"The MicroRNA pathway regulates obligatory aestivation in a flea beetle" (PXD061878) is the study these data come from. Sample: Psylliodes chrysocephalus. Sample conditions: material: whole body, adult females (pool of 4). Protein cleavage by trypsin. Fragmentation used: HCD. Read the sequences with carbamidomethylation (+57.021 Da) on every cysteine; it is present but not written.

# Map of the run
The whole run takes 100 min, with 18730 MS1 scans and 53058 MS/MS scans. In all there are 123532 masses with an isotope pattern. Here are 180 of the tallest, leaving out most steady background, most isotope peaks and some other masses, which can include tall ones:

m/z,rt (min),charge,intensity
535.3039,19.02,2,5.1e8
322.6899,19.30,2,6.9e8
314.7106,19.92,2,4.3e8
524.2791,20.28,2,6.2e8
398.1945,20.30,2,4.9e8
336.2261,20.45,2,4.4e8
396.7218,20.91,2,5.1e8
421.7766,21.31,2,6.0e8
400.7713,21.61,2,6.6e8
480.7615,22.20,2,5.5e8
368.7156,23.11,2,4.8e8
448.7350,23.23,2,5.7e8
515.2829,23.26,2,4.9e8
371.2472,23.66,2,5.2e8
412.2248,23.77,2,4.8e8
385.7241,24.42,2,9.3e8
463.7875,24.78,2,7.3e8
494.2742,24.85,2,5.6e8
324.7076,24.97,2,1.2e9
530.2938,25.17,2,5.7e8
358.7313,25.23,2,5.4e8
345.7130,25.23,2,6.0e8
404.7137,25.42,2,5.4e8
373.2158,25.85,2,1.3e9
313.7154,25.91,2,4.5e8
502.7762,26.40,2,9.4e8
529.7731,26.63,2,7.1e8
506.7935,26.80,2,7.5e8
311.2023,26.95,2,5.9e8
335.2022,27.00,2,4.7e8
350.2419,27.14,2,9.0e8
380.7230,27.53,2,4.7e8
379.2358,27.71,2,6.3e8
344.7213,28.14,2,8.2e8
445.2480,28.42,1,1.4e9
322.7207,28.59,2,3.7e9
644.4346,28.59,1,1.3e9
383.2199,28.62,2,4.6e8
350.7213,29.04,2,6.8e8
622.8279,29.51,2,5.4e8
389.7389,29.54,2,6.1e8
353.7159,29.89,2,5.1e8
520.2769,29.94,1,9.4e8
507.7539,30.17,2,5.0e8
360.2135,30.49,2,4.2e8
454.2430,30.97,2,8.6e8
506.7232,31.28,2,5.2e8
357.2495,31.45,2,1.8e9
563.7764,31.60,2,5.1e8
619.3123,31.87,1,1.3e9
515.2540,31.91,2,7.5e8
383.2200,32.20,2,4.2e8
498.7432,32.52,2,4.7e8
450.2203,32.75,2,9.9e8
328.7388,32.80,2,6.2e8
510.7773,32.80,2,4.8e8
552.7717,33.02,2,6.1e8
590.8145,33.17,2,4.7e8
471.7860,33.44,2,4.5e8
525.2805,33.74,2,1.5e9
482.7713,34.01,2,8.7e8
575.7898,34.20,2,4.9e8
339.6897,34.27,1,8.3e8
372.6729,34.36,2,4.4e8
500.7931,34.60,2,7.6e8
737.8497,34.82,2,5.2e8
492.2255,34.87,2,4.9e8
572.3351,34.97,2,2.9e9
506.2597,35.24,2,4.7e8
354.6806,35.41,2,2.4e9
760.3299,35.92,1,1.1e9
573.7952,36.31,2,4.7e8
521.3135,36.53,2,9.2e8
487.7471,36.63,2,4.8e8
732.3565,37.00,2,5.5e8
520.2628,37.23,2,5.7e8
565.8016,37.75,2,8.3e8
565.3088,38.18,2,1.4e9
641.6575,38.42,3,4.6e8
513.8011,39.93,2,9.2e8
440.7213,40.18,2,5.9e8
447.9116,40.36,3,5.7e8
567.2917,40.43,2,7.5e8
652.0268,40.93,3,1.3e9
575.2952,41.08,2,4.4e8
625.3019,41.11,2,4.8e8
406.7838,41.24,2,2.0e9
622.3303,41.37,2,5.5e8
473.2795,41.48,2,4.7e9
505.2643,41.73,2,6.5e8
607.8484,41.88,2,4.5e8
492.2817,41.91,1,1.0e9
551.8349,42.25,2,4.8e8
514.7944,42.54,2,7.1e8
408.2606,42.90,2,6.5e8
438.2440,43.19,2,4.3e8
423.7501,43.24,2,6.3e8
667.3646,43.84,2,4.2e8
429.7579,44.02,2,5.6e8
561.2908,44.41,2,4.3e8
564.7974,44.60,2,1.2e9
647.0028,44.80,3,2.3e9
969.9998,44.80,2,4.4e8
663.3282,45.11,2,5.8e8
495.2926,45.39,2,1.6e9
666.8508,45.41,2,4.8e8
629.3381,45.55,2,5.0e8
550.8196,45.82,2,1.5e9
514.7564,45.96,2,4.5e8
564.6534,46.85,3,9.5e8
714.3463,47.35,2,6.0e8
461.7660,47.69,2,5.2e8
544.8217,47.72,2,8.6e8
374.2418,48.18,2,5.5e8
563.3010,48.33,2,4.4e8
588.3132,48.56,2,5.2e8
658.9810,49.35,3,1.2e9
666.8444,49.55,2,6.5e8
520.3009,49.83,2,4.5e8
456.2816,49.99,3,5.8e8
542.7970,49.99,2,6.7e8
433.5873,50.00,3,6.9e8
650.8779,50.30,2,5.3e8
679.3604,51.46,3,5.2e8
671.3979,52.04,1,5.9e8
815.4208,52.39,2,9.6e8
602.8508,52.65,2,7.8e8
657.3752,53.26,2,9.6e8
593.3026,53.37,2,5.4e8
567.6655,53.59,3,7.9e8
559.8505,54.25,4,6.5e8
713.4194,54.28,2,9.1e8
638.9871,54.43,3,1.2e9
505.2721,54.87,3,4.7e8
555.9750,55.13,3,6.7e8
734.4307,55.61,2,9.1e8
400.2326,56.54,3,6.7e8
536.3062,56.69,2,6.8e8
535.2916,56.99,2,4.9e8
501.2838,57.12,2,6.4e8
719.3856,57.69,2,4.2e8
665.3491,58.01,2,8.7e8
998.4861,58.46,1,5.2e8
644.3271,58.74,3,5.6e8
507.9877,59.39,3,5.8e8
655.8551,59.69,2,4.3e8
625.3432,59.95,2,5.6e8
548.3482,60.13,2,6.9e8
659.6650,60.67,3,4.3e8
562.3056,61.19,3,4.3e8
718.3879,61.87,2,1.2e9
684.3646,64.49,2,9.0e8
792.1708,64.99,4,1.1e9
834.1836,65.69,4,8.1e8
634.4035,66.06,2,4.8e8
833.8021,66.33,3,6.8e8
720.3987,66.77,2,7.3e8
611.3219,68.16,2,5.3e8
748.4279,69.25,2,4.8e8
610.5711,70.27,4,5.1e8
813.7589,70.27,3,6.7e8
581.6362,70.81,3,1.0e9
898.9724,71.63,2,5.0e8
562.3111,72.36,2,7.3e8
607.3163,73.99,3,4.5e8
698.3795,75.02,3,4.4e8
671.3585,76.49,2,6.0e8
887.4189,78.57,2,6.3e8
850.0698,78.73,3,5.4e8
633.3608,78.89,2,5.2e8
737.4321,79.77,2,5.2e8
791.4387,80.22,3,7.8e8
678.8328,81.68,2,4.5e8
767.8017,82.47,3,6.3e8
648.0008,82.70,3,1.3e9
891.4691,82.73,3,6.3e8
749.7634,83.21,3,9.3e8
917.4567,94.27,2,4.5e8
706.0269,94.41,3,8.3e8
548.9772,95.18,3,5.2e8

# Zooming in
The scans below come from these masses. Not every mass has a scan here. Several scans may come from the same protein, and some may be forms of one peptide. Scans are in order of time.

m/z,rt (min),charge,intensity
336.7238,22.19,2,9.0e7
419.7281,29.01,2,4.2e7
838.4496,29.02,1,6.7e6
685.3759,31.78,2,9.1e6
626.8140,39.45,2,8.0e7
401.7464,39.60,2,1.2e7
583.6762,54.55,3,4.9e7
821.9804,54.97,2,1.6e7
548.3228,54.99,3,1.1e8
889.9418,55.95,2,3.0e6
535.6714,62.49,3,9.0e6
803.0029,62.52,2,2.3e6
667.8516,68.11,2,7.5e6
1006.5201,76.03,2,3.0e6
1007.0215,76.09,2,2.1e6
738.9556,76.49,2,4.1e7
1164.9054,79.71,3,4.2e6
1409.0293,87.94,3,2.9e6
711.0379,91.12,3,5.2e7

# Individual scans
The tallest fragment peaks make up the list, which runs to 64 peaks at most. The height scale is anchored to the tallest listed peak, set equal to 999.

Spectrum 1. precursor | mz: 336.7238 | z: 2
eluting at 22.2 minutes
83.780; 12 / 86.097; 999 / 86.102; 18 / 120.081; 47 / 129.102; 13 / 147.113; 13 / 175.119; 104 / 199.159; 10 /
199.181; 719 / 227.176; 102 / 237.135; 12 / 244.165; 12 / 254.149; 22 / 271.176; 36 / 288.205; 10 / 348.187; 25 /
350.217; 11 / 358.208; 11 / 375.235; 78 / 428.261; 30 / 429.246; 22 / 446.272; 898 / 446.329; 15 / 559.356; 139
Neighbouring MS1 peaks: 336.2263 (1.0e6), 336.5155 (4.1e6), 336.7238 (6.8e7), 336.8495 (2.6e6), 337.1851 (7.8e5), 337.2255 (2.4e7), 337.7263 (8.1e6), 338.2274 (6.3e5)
Peaks accounted for:
147.11 → y1
446.27 → y5
559.36 → y6
227.18 → b2
129.10 → y1-H2O
429.25 → y5-NH3
199.18 → a2
86.10 → imm. L/I
Suggested sequence: LLGGKGK
Posterior probability: 0.50
Competing matches: none found

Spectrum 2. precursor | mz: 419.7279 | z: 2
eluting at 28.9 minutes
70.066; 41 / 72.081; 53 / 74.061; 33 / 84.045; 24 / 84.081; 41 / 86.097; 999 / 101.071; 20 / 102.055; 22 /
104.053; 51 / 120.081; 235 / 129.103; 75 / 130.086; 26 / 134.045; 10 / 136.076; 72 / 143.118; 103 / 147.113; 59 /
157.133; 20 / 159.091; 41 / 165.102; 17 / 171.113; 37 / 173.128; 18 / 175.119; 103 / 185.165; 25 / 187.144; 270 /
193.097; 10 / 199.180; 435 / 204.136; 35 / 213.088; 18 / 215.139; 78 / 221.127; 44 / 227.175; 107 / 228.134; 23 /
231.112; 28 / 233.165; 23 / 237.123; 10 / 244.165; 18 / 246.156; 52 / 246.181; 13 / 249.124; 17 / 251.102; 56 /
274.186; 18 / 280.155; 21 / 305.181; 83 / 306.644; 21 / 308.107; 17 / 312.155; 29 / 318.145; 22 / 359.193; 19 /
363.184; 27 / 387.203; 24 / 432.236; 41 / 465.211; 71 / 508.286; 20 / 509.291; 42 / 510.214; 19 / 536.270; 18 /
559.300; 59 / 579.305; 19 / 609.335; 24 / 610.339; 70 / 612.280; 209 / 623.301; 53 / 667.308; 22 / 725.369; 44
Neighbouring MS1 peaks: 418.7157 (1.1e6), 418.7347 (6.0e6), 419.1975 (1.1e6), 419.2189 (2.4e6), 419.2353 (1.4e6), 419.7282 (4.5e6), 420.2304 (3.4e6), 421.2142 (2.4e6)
Peaks accounted for:
147.11 → y1
204.14 → y2
305.18 → y3
465.21 → y4
612.28 → y5
306.64 → y5^2
725.37 → y6
363.18 → y6^2
227.18 → b2
129.10 → y1-H2O
130.09 → y1-NH3
199.18 → a2
308.11 → internal-FC
74.06 → imm. T
84.08 → imm. K-NH3
86.10 → imm. L/I
120.08 → imm. F
Suggested sequence: IIFCTGK
Posterior probability: 0.99
Competing matches: none found

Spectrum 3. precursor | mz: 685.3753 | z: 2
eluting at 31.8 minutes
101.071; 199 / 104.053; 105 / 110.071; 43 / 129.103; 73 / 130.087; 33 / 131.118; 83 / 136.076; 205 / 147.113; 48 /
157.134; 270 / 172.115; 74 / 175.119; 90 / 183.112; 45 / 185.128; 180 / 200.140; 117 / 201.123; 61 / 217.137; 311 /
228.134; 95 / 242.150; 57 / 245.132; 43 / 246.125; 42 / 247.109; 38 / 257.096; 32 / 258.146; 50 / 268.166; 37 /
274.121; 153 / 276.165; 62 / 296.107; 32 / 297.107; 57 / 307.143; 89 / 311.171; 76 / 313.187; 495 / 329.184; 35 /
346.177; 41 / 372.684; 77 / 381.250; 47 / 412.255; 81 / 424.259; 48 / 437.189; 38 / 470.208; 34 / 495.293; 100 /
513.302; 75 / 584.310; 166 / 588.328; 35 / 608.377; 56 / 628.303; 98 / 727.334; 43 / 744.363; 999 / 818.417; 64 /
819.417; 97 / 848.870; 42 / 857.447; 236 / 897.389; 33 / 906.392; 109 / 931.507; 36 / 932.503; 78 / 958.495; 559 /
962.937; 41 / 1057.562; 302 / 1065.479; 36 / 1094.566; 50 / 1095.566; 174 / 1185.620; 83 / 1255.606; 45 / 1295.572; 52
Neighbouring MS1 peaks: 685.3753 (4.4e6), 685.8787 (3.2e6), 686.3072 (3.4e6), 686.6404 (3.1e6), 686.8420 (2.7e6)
Peaks accounted for:
175.12 → y1
276.17 → y2
744.36 → y6
372.68 → y6^2
857.45 → y7
958.50 → y8
1057.56 → y9
1185.62 → y10
185.13 → b2
313.19 → b3
412.26 → b4
513.30 → b5
727.33 → y6-NH3
584.31 → y10-H2O^2
495.29 → b5-H2O
608.38 → b6-H2O
157.13 → a2
183.11 → internal-VT-H2O
200.14 → internal-QV-CO
201.12 → internal-VT
228.13 → internal-QV
242.15 → internal-IQ
311.17 → internal-QVT-H2O
329.18 → internal-QVT
101.07 → imm. Q
Suggested sequence: AIQVTLPQNETR
Posterior probability: 0.99
Competing matches: none found

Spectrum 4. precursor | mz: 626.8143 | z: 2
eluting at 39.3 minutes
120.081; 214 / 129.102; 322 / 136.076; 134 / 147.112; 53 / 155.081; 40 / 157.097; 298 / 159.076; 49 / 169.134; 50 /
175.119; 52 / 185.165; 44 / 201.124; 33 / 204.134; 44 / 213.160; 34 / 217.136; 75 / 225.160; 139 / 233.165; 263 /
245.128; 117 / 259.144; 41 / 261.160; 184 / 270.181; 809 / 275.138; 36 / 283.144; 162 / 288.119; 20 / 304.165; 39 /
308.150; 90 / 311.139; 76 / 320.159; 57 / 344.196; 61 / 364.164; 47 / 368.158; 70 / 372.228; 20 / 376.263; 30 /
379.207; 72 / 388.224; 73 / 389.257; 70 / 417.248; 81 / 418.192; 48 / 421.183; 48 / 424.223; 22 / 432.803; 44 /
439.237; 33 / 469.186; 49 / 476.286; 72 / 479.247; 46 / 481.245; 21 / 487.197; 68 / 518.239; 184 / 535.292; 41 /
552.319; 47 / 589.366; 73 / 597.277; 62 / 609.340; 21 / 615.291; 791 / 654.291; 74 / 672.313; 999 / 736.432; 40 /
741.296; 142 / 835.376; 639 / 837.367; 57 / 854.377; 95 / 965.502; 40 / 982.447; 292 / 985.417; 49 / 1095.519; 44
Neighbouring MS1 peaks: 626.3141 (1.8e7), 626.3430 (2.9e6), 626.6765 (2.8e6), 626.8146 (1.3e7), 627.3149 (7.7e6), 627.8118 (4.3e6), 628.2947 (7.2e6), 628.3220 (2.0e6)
Peaks accounted for:
175.12 → y1
476.29 → y4
589.37 → y5
736.43 → y6
965.50 → y8
159.08 → b2
288.12 → b3
120.08 → imm. F
Suggested sequence: TGEDNFITSIR
Posterior probability: 0.90
Competing matches: none found
Probably mixed in: GVLFYGPPGCGK, 2+, precursor 626.31. Ions: y1 147.11, b2 157.10, y2 204.13, b3 270.18, y3 364.16, b4 417.25, y4 421.18, y5 518.24, y6 615.29, y7 672.31, y8 835.38, y9 982.45

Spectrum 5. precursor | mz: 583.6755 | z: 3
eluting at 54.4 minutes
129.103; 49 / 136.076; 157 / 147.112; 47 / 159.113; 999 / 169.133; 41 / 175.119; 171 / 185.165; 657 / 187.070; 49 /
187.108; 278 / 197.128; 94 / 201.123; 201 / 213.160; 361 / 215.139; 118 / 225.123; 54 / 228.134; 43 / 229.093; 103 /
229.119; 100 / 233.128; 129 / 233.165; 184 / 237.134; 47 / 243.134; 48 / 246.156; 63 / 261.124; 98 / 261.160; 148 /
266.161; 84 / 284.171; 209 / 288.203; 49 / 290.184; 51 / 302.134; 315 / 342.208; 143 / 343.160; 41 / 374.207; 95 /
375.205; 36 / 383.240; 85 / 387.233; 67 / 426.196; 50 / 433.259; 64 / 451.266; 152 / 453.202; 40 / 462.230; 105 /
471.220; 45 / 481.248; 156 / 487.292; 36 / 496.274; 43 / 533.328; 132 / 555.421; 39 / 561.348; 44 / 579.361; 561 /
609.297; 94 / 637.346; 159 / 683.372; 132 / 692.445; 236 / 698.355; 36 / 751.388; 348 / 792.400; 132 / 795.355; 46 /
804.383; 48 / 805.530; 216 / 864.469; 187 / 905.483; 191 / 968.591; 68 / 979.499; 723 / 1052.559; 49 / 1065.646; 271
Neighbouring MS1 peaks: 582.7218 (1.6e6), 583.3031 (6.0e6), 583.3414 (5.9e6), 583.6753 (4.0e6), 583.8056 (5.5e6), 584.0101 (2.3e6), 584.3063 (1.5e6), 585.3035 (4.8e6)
Peaks accounted for:
147.11 → y1
284.17 → y2
383.24 → y3
579.36 → y5
290.18 → y5^2
692.45 → y6
805.53 → y7
968.59 → y8
1065.65 → y9
533.33 → y9^2
213.16 → b2
683.37 → b7
129.10 → y1-H2O
266.16 → y2-H2O
185.17 → a2
228.13 → internal-LGG
229.09 → internal-GGN
374.21 → internal-PYL
433.26 → internal-PVVH
487.29 → internal-PYLL
136.08 → imm. Y
Suggested sequence: IVELGGNPYLLPVVHK at M+1
Posterior probability: 0.99
Competing matches: none found

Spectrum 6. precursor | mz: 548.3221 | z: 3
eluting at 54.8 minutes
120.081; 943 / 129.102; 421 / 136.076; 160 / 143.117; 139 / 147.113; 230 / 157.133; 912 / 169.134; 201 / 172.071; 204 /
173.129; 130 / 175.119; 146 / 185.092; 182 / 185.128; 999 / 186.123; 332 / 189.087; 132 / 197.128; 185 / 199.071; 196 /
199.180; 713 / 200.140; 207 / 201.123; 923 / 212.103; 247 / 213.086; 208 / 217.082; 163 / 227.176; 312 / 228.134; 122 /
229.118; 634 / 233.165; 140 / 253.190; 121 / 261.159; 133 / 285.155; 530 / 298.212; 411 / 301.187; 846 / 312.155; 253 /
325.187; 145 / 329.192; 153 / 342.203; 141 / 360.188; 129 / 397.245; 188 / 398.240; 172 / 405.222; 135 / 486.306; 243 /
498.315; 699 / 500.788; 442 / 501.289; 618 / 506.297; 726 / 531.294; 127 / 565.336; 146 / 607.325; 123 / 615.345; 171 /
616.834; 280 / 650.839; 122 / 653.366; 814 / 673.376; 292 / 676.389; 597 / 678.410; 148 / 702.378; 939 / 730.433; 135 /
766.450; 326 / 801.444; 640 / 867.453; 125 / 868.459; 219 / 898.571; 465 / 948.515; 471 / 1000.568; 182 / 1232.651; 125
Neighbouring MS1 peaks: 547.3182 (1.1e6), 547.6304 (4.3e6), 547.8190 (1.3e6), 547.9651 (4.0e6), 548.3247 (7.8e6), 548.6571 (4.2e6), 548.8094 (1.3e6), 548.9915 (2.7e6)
Peaks accounted for:
147.11 → y1
301.19 → y3
486.31 → y5
615.35 → y6
702.38 → y7
801.44 → y8
948.52 → y9
1232.65 → y12
616.83 → y12^2
673.38 → y13^2
185.13 → b2
298.21 → b3
129.10 → y1-H2O
186.12 → y2-H2O
565.34 → b6-NH3
157.13 → a2
285.16 → internal-LGN
398.24 → internal-LLGN
120.08 → imm. F
Suggested sequence: LALLGNLFVSEGKPGK
Posterior probability: 0.99
Competing matches: none found

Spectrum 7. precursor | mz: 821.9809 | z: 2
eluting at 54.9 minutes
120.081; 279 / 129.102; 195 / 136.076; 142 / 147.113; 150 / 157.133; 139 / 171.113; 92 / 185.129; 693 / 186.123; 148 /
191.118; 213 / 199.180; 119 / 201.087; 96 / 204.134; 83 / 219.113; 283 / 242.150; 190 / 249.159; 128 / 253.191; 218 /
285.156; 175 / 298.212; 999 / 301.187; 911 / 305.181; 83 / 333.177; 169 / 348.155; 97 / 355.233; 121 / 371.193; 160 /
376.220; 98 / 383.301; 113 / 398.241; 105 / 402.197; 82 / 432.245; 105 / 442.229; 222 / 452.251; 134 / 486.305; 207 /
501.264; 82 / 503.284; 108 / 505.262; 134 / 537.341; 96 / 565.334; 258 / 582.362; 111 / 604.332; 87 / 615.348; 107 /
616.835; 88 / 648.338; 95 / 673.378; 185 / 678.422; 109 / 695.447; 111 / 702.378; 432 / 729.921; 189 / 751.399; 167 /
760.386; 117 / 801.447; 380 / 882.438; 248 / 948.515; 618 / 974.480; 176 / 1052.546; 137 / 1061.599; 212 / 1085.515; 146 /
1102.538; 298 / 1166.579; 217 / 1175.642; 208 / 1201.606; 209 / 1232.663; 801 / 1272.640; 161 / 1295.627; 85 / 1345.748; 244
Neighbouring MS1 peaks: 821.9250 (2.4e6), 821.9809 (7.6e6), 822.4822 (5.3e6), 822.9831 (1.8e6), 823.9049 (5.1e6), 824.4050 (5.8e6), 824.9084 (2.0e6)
Same neutral mass as scan 6, at another charge and at about the same time. Shared peaks include that scan's y5, y6, y7, y8, y9, y12, y12^2 and y13^2.
Peaks accounted for:
147.11 → y1
204.13 → y2
301.19 → y3
486.31 → y5
615.35 → y6
702.38 → y7
801.45 → y8
948.52 → y9
1061.60 → y10
1175.64 → y11
1232.66 → y12
616.84 → y12^2
1345.75 → y13
673.38 → y13^2
729.92 → y14^2
185.13 → b2
298.21 → b3
582.36 → b6
695.45 → b7
129.10 → y1-H2O
186.12 → y2-H2O
565.33 → b6-NH3
678.42 → b7-NH3
157.13 → a2
171.11 → internal-LG
285.16 → internal-LGN
355.23 → internal-ALLG
398.24 → internal-LLGN
402.20 → internal-SEGK
120.08 → imm. F
Suggested sequence: LALLGNLFVSEGKPGK
Posterior probability: 0.99
Competing matches: none found
Probably mixed in: AGLEAVQDVEQAVADK, 2+, precursor 821.92. Ions: b3 242.15, y3 333.18, b4 371.19, y4 432.25, b5 442.23, y5 503.28, y7 760.39, y9 974.48, y10 1102.54, y11 1201.61, y12 1272.64

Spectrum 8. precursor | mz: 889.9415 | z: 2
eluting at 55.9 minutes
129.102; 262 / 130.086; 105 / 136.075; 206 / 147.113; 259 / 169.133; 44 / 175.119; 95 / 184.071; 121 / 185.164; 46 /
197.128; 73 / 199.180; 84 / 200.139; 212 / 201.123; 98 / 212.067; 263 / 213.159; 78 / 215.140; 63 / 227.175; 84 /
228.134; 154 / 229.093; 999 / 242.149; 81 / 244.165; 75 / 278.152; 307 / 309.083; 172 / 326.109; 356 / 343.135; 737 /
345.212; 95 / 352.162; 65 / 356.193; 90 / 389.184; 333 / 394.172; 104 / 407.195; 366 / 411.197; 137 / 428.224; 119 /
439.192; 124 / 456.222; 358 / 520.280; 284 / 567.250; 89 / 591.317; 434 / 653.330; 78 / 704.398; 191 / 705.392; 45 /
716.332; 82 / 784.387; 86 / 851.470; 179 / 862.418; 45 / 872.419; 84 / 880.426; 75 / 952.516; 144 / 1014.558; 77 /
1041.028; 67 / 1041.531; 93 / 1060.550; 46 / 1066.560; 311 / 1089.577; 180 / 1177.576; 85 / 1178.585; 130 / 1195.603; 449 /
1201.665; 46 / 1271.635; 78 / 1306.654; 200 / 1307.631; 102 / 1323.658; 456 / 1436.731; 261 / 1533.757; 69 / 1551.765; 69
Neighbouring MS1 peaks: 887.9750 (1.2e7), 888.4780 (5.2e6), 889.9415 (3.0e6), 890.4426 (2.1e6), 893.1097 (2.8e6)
Peaks accounted for:
147.11 → y1
278.15 → y2
407.20 → y3
520.28 → y4
591.32 → y5
704.40 → y6
851.47 → y7
952.52 → y8
1066.56 → y9
1195.60 → y10
1323.66 → y11
1436.73 → y12
229.09 → b2
343.14 → b3
456.22 → b4
129.10 → y1-H2O
130.09 → y1-NH3
389.18 → y3-H2O
1178.59 → y10-NH3
653.33 → y11-H2O^2
1533.76 → y13-NH3
212.07 → b2-NH3
326.11 → b3-NH3
439.19 → b4-NH3
567.25 → b5-NH3
428.22 → a4
200.14 → internal-NL-CO
228.13 → internal-NL
242.15 → internal-LQ
356.19 → internal-NLQ
Suggested sequence: NNNLQENTFLAIEMK
Posterior probability: 0.99
Competing matches: none found

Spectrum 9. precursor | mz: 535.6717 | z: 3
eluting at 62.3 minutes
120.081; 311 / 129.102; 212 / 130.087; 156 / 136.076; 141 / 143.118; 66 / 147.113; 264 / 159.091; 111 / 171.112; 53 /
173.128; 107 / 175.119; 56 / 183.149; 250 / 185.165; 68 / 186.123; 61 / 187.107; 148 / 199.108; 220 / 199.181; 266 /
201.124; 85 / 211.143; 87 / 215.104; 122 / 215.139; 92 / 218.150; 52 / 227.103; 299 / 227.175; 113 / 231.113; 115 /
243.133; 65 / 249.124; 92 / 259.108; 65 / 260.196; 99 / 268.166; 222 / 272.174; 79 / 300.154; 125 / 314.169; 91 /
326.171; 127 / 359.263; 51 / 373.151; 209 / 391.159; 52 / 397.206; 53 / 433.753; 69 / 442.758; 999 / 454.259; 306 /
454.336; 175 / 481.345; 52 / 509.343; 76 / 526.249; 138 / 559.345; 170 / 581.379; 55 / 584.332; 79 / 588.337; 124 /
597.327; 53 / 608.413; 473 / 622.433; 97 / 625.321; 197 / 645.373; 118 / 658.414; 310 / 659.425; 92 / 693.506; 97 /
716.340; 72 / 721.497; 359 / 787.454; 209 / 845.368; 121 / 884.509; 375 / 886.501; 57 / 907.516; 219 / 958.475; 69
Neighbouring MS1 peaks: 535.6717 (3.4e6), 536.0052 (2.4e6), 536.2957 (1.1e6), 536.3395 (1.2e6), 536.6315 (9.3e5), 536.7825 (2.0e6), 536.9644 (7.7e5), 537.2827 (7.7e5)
Peaks accounted for:
147.11 → y1
260.20 → y2
359.26 → y3
559.35 → y5
658.41 → y6
787.45 → y7
884.51 → y8
442.76 → y8^2
454.34 → b4
608.41 → b6
721.50 → b7
129.10 → y1-H2O
130.09 → y1-NH3
433.75 → y8-H2O^2
693.51 → a7
268.17 → internal-PGL
300.15 → internal-EVA
326.17 → internal-PEV
397.21 → internal-GLPE
526.25 → internal-PEVAE
625.32 → internal-PEVAEV
Suggested sequence: KLLVPGLPEVAEVIK
Posterior probability: 0.99
Competing matches: none found

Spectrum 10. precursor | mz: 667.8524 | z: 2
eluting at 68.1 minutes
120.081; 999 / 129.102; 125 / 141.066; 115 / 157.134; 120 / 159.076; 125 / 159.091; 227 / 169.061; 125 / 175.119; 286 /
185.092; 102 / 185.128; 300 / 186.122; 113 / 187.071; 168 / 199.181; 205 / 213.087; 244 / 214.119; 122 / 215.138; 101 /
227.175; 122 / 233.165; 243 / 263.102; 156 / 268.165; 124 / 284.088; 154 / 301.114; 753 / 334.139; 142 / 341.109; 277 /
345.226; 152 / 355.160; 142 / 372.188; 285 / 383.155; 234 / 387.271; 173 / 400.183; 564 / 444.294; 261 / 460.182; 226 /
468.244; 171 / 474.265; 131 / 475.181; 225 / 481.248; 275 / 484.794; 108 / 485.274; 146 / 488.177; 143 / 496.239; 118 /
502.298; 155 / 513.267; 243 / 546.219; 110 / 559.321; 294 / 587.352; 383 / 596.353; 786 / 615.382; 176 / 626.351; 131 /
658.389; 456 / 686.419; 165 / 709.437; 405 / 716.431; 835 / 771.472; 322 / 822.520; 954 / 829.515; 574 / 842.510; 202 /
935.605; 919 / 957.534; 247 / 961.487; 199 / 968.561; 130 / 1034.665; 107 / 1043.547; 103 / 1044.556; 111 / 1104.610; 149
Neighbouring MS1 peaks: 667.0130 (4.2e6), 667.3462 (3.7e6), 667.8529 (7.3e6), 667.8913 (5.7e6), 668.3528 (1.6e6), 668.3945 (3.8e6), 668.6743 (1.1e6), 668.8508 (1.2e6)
Peaks accounted for:
175.12 → y1
387.27 → y3
444.29 → y4
559.32 → y5
658.39 → y6
771.47 → y7
842.51 → y8
957.53 → y9
1104.61 → y10
213.09 → b2-H2O
475.18 → b4-H2O
546.22 → b5-H2O
334.14 → internal-FDA
120.08 → imm. F
Suggested sequence: ETFDALVDGIVR
Posterior probability: 0.99
Competing matches: none found

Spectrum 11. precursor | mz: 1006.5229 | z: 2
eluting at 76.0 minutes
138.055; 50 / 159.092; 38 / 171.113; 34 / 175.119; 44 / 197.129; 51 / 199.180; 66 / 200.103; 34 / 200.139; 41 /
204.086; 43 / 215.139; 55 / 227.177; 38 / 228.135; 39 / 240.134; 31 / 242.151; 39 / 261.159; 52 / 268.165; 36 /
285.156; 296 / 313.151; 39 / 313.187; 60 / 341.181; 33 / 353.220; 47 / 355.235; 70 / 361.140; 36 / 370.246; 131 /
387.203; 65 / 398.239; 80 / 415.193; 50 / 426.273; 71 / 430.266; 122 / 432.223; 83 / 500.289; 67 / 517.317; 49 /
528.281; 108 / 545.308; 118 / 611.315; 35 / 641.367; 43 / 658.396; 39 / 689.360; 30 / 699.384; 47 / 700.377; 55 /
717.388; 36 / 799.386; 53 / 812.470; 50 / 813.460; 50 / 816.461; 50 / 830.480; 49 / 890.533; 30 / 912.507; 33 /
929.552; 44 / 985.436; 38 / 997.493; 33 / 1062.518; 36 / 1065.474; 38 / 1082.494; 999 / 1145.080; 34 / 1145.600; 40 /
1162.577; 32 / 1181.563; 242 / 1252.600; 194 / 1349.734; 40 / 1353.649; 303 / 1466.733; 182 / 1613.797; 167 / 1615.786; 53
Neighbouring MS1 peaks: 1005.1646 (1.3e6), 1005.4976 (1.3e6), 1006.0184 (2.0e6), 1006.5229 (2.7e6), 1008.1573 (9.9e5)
Peaks accounted for:
175.12 → y1
799.39 → y7
985.44 → y9
1082.49 → y10
1181.56 → y11
1252.60 → y12
1353.65 → y13
1466.73 → y14
1613.80 → y15
171.11 → b2
285.16 → b3
398.24 → b4
545.31 → b5
658.40 → b6
830.48 → b8
929.55 → b9
1065.47 → y10-NH3
528.28 → b5-NH3
641.37 → b6-NH3
812.47 → b8-H2O
813.46 → b8-NH3
370.25 → a4
517.32 → a5
197.13 → internal-VP
200.14 → internal-NI-CO
215.14 → internal-LT
228.14 → internal-NI
261.16 → internal-IF
268.17 → internal-AVP
432.22 → internal-GNIF
Suggested sequence: IGNIFLTAVPGEFTTMSGR at M+1
Posterior probability: 0.99
Competing matches: none found

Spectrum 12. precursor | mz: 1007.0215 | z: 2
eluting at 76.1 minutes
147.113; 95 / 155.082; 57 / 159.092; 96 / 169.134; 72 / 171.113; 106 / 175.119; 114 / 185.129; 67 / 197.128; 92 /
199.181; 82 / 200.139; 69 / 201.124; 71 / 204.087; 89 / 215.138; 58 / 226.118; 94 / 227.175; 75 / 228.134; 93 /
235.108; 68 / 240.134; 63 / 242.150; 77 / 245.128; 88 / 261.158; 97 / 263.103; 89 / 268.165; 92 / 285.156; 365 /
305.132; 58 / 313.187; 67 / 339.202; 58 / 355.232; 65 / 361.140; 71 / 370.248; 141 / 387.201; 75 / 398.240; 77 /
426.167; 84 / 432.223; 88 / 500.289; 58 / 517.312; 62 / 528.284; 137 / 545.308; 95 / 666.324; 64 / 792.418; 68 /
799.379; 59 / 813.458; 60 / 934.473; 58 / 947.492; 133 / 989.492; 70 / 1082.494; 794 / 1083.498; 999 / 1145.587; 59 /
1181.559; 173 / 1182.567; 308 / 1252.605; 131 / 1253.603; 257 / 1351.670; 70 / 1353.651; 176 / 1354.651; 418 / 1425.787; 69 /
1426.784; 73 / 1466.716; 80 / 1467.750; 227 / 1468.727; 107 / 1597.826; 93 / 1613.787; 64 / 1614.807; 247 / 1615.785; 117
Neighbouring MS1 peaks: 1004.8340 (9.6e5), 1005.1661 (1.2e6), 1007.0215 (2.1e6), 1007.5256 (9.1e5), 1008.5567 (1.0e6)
Peaks accounted for:
175.12 → y1
799.38 → y7
1082.49 → y10
1181.56 → y11
1252.61 → y12
1353.65 → y13
1466.72 → y14
1613.79 → y15
171.11 → b2
285.16 → b3
398.24 → b4
545.31 → b5
528.28 → b5-NH3
813.46 → b8-NH3
370.25 → a4
517.31 → a5
268.17 → internal-AVP
432.22 → internal-GNIF
1083.50 → y10 iso1
1182.57 → y11 iso1
1253.60 → y12 iso1
1354.65 → y13 iso1
Suggested sequence: IGNIFLTAVPGEFTTMSGR at M+2
Posterior probability: 0.99
Competing matches: none found

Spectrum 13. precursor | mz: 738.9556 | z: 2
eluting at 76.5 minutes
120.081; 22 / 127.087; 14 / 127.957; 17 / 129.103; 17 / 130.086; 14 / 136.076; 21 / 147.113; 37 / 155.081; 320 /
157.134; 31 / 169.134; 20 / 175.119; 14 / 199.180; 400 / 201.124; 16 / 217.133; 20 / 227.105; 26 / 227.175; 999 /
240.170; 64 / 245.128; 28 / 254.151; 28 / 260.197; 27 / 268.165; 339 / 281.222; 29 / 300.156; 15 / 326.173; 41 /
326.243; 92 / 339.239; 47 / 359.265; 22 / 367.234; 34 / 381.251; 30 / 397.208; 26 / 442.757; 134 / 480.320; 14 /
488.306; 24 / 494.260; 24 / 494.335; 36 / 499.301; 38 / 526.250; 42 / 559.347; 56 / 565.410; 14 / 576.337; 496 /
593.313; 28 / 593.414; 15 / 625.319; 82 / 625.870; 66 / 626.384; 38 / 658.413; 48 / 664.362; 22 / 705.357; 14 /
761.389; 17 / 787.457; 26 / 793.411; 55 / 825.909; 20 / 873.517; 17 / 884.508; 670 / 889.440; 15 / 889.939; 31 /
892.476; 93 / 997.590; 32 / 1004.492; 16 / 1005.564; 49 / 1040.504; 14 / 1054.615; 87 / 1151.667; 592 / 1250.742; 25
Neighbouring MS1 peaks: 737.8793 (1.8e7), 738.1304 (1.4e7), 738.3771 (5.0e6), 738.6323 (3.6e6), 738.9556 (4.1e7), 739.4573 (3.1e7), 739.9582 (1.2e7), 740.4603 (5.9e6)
Compared with scan 9, this peptide measures about 128.10 Da lighter. The peaks in common include scan 9's y1, y2, y3, y5, y6, y7, y8 and y8^2. Shifted by that mass: scan 9's b4 to 326.24 (b3 here), b6 to 480.32 (b5 here).
Peaks accounted for:
147.11 → y1
260.20 → y2
359.27 → y3
488.31 → y4
559.35 → y5
658.41 → y6
787.46 → y7
884.51 → y8
442.76 → y8^2
997.59 → y9
499.30 → y9^2
1054.62 → y10
1151.67 → y11
576.34 → y11^2
1250.74 → y12
625.87 → y12^2
227.18 → b2
326.24 → b3
480.32 → b5
129.10 → y1-H2O
130.09 → y1-NH3
199.18 → a2
127.09 → internal-PG-CO
155.08 → internal-PG
227.11 → internal-PE
254.15 → internal-VPG
268.17 → internal-PGL
300.16 → internal-EVA
326.17 → internal-PEV
367.23 → internal-LVPG
397.21 → internal-GLPE
494.26 → internal-PGLPE
526.25 → internal-PEVAE
625.32 → internal-PEVAEV
Suggested sequence: LLVPGLPEVAEVIK
Posterior probability: 0.99
Competing matches: none found

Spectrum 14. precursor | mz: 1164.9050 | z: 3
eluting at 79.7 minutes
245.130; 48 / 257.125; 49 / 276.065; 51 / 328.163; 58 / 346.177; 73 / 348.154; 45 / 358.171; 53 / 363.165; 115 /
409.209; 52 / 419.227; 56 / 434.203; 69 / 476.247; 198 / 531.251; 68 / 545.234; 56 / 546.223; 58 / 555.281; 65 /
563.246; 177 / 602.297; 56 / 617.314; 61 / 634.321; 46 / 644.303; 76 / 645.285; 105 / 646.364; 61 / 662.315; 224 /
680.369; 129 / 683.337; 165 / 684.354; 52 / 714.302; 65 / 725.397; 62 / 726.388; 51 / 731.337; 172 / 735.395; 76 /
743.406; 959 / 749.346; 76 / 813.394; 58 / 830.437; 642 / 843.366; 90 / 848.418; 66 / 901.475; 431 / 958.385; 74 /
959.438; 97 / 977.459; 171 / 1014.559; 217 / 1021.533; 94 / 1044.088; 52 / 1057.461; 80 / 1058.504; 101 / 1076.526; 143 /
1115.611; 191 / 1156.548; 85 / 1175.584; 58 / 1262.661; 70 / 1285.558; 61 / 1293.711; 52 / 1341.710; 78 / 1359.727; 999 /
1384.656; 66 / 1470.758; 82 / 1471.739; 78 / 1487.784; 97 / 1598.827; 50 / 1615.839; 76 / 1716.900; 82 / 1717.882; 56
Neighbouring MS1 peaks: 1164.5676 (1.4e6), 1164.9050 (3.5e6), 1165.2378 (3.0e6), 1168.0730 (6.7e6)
Peaks accounted for:
419.23 → y4
476.25 → y5
743.41 → y8
830.44 → y9
901.48 → y10
1014.56 → y11
1115.61 → y12
1359.73 → y14
680.37 → y14^2
1487.78 → y15
1615.84 → y16
1716.90 → y17
1021.53 → y20^2
363.17 → b3
434.20 → b4
563.25 → b5
662.32 → b6
749.35 → b7
848.42 → b8
977.46 → b9
1076.53 → b10
1175.58 → b11
725.40 → y8-H2O
1341.71 → y14-H2O
1470.76 → y15-NH3
735.40 → y15-H2O^2
1598.83 → y16-NH3
545.23 → b5-H2O
546.22 → b5-NH3
644.30 → b6-H2O
645.29 → b6-NH3
731.34 → b7-H2O
634.32 → a6
245.13 → internal-PF
257.13 → internal-QQ
276.07 → internal-DC
346.18 → internal-PFT
348.15 → internal-FAE
358.17 → internal-TQQ
555.28 → internal-PDLTQ
683.34 → internal-PDLTQQ
Suggested sequence: TNFAEVSVEVVDCPDLTQQPFTLASPGLGGNTK at M+1
Posterior probability: 0.99
Competing matches: none found

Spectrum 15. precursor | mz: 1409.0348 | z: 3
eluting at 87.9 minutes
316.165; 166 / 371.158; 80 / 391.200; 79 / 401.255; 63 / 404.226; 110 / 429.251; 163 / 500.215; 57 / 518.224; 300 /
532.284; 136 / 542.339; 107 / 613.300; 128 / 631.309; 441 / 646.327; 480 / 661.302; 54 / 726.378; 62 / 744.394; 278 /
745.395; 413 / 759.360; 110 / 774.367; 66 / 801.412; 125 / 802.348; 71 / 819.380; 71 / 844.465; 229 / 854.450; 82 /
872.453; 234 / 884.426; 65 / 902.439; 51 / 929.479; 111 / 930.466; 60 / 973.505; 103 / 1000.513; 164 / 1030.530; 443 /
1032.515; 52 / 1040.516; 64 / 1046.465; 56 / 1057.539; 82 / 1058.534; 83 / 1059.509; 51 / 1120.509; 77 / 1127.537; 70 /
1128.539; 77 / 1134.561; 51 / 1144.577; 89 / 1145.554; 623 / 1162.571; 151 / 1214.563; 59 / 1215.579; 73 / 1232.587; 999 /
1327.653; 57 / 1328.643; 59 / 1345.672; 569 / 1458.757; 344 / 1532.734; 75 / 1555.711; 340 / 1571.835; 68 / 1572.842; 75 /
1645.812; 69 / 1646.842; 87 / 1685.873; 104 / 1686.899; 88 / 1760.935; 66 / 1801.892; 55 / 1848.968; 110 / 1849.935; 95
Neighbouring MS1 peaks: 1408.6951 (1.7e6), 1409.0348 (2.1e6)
Peaks accounted for:
404.23 → y3
532.28 → y4
646.33 → y5
745.40 → y6
844.47 → y7
973.51 → y8
1030.53 → y9
1145.55 → y10
1232.59 → y11
1345.67 → y12
1458.76 → y13
1571.84 → y14
1685.87 → y15
1848.97 → y16
371.16 → b4
518.22 → b5
631.31 → b6
744.39 → b7
801.41 → b8
872.45 → b9
929.48 → b10
1000.51 → b11
1057.54 → b12
1532.73 → b16
1645.81 → b17
1127.54 → y10-H2O
1128.54 → y10-NH3
1214.56 → y11-H2O
1327.65 → y12-H2O
1328.64 → y12-NH3
500.22 → b5-H2O
613.30 → b6-H2O
726.38 → b7-H2O
854.45 → b9-H2O
316.17 → internal-PAF
391.20 → internal-IYN
429.25 → internal-PAFI
1058.53 → b12 iso1
1572.84 → y14 iso1
Suggested sequence: SDPAFIIGAGAGPNTYIGVNCEGIYNLLLSN[+0.9840]GEVVNQQTR at M+2
Posterior probability: 0.90
Competing matches: none found

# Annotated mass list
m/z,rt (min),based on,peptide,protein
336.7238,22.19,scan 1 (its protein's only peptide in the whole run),LLGGKGK (uncertain),"Mutator-like transposase domain-containing protein (A0A9P0CFL1), if the peptide is right (rests on one peptide)"
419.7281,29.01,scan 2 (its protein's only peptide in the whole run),IIFCTGK,"2-oxoglutarate dehydrogenase, mitochondrial (A0A9P0GGR4) (rests on one peptide)"
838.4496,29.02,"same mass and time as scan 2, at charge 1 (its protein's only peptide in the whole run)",IIFCTGK,"2-oxoglutarate dehydrogenase, mitochondrial (A0A9P0GGR4) (rests on one peptide)"
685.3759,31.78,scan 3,AIQVTLPQNETR,DUF1907 domain-containing protein (A0A9P0D0Y3)
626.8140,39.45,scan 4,TGEDNFITSIR,DUF1907 domain-containing protein (A0A9P0D0Y3)
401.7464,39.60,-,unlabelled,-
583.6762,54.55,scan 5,IVELGGNPYLLPVVHK at M+1,DUF1907 domain-containing protein (A0A9P0D0Y3)
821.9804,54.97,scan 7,LALLGNLFVSEGKPGK,DUF1907 domain-containing protein (A0A9P0D0Y3)
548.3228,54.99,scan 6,LALLGNLFVSEGKPGK,DUF1907 domain-containing protein (A0A9P0D0Y3)
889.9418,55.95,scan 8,NNNLQENTFLAIEMK,Neutral ceramidase (A0A9P0G7H4)
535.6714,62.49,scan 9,KLLVPGLPEVAEVIK,DUF1907 domain-containing protein (A0A9P0D0Y3)
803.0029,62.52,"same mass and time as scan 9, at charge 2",KLLVPGLPEVAEVIK,DUF1907 domain-containing protein (A0A9P0D0Y3)
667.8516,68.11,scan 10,ETFDALVDGIVR,Neutral ceramidase (A0A9P0G7H4)
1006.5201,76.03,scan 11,IGNIFLTAVPGEFTTMSGR at M+1,Neutral ceramidase (A0A9P0G7H4)
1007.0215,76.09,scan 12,IGNIFLTAVPGEFTTMSGR at M+2,Neutral ceramidase (A0A9P0G7H4)
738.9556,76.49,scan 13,LLVPGLPEVAEVIK,DUF1907 domain-containing protein (A0A9P0D0Y3)
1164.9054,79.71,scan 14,TNFAEVSVEVVDCPDLTQQPFTLASPGLGGNTK at M+1,DUF1907 domain-containing protein (A0A9P0D0Y3)
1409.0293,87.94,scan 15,SDPAFIIGAGAGPNTYIGVNCEGIYNLLLSN[+0.9840]GEVVNQQTR at M+2,DUF1907 domain-containing protein (A0A9P0D0Y3)
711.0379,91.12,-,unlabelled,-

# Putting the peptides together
- Scans 3, 4, 5, 6, 7, 9, 13, 14 and 15: 8 peptides of DUF1907 domain-containing protein (PSYICH_LOCUS12050, A0A9P0D0Y3). These scans cover residues 32-46, 51-99, 114-153, 164-191 and 201-211 of its 336 residues.
- Scans 8, 10, 11 and 12: 3 peptides of Neutral ceramidase (PSYICH_LOCUS514, A0A9P0G7H4). These scans cover residues 137-148, 452-470 and 609-623 of its 700 residues.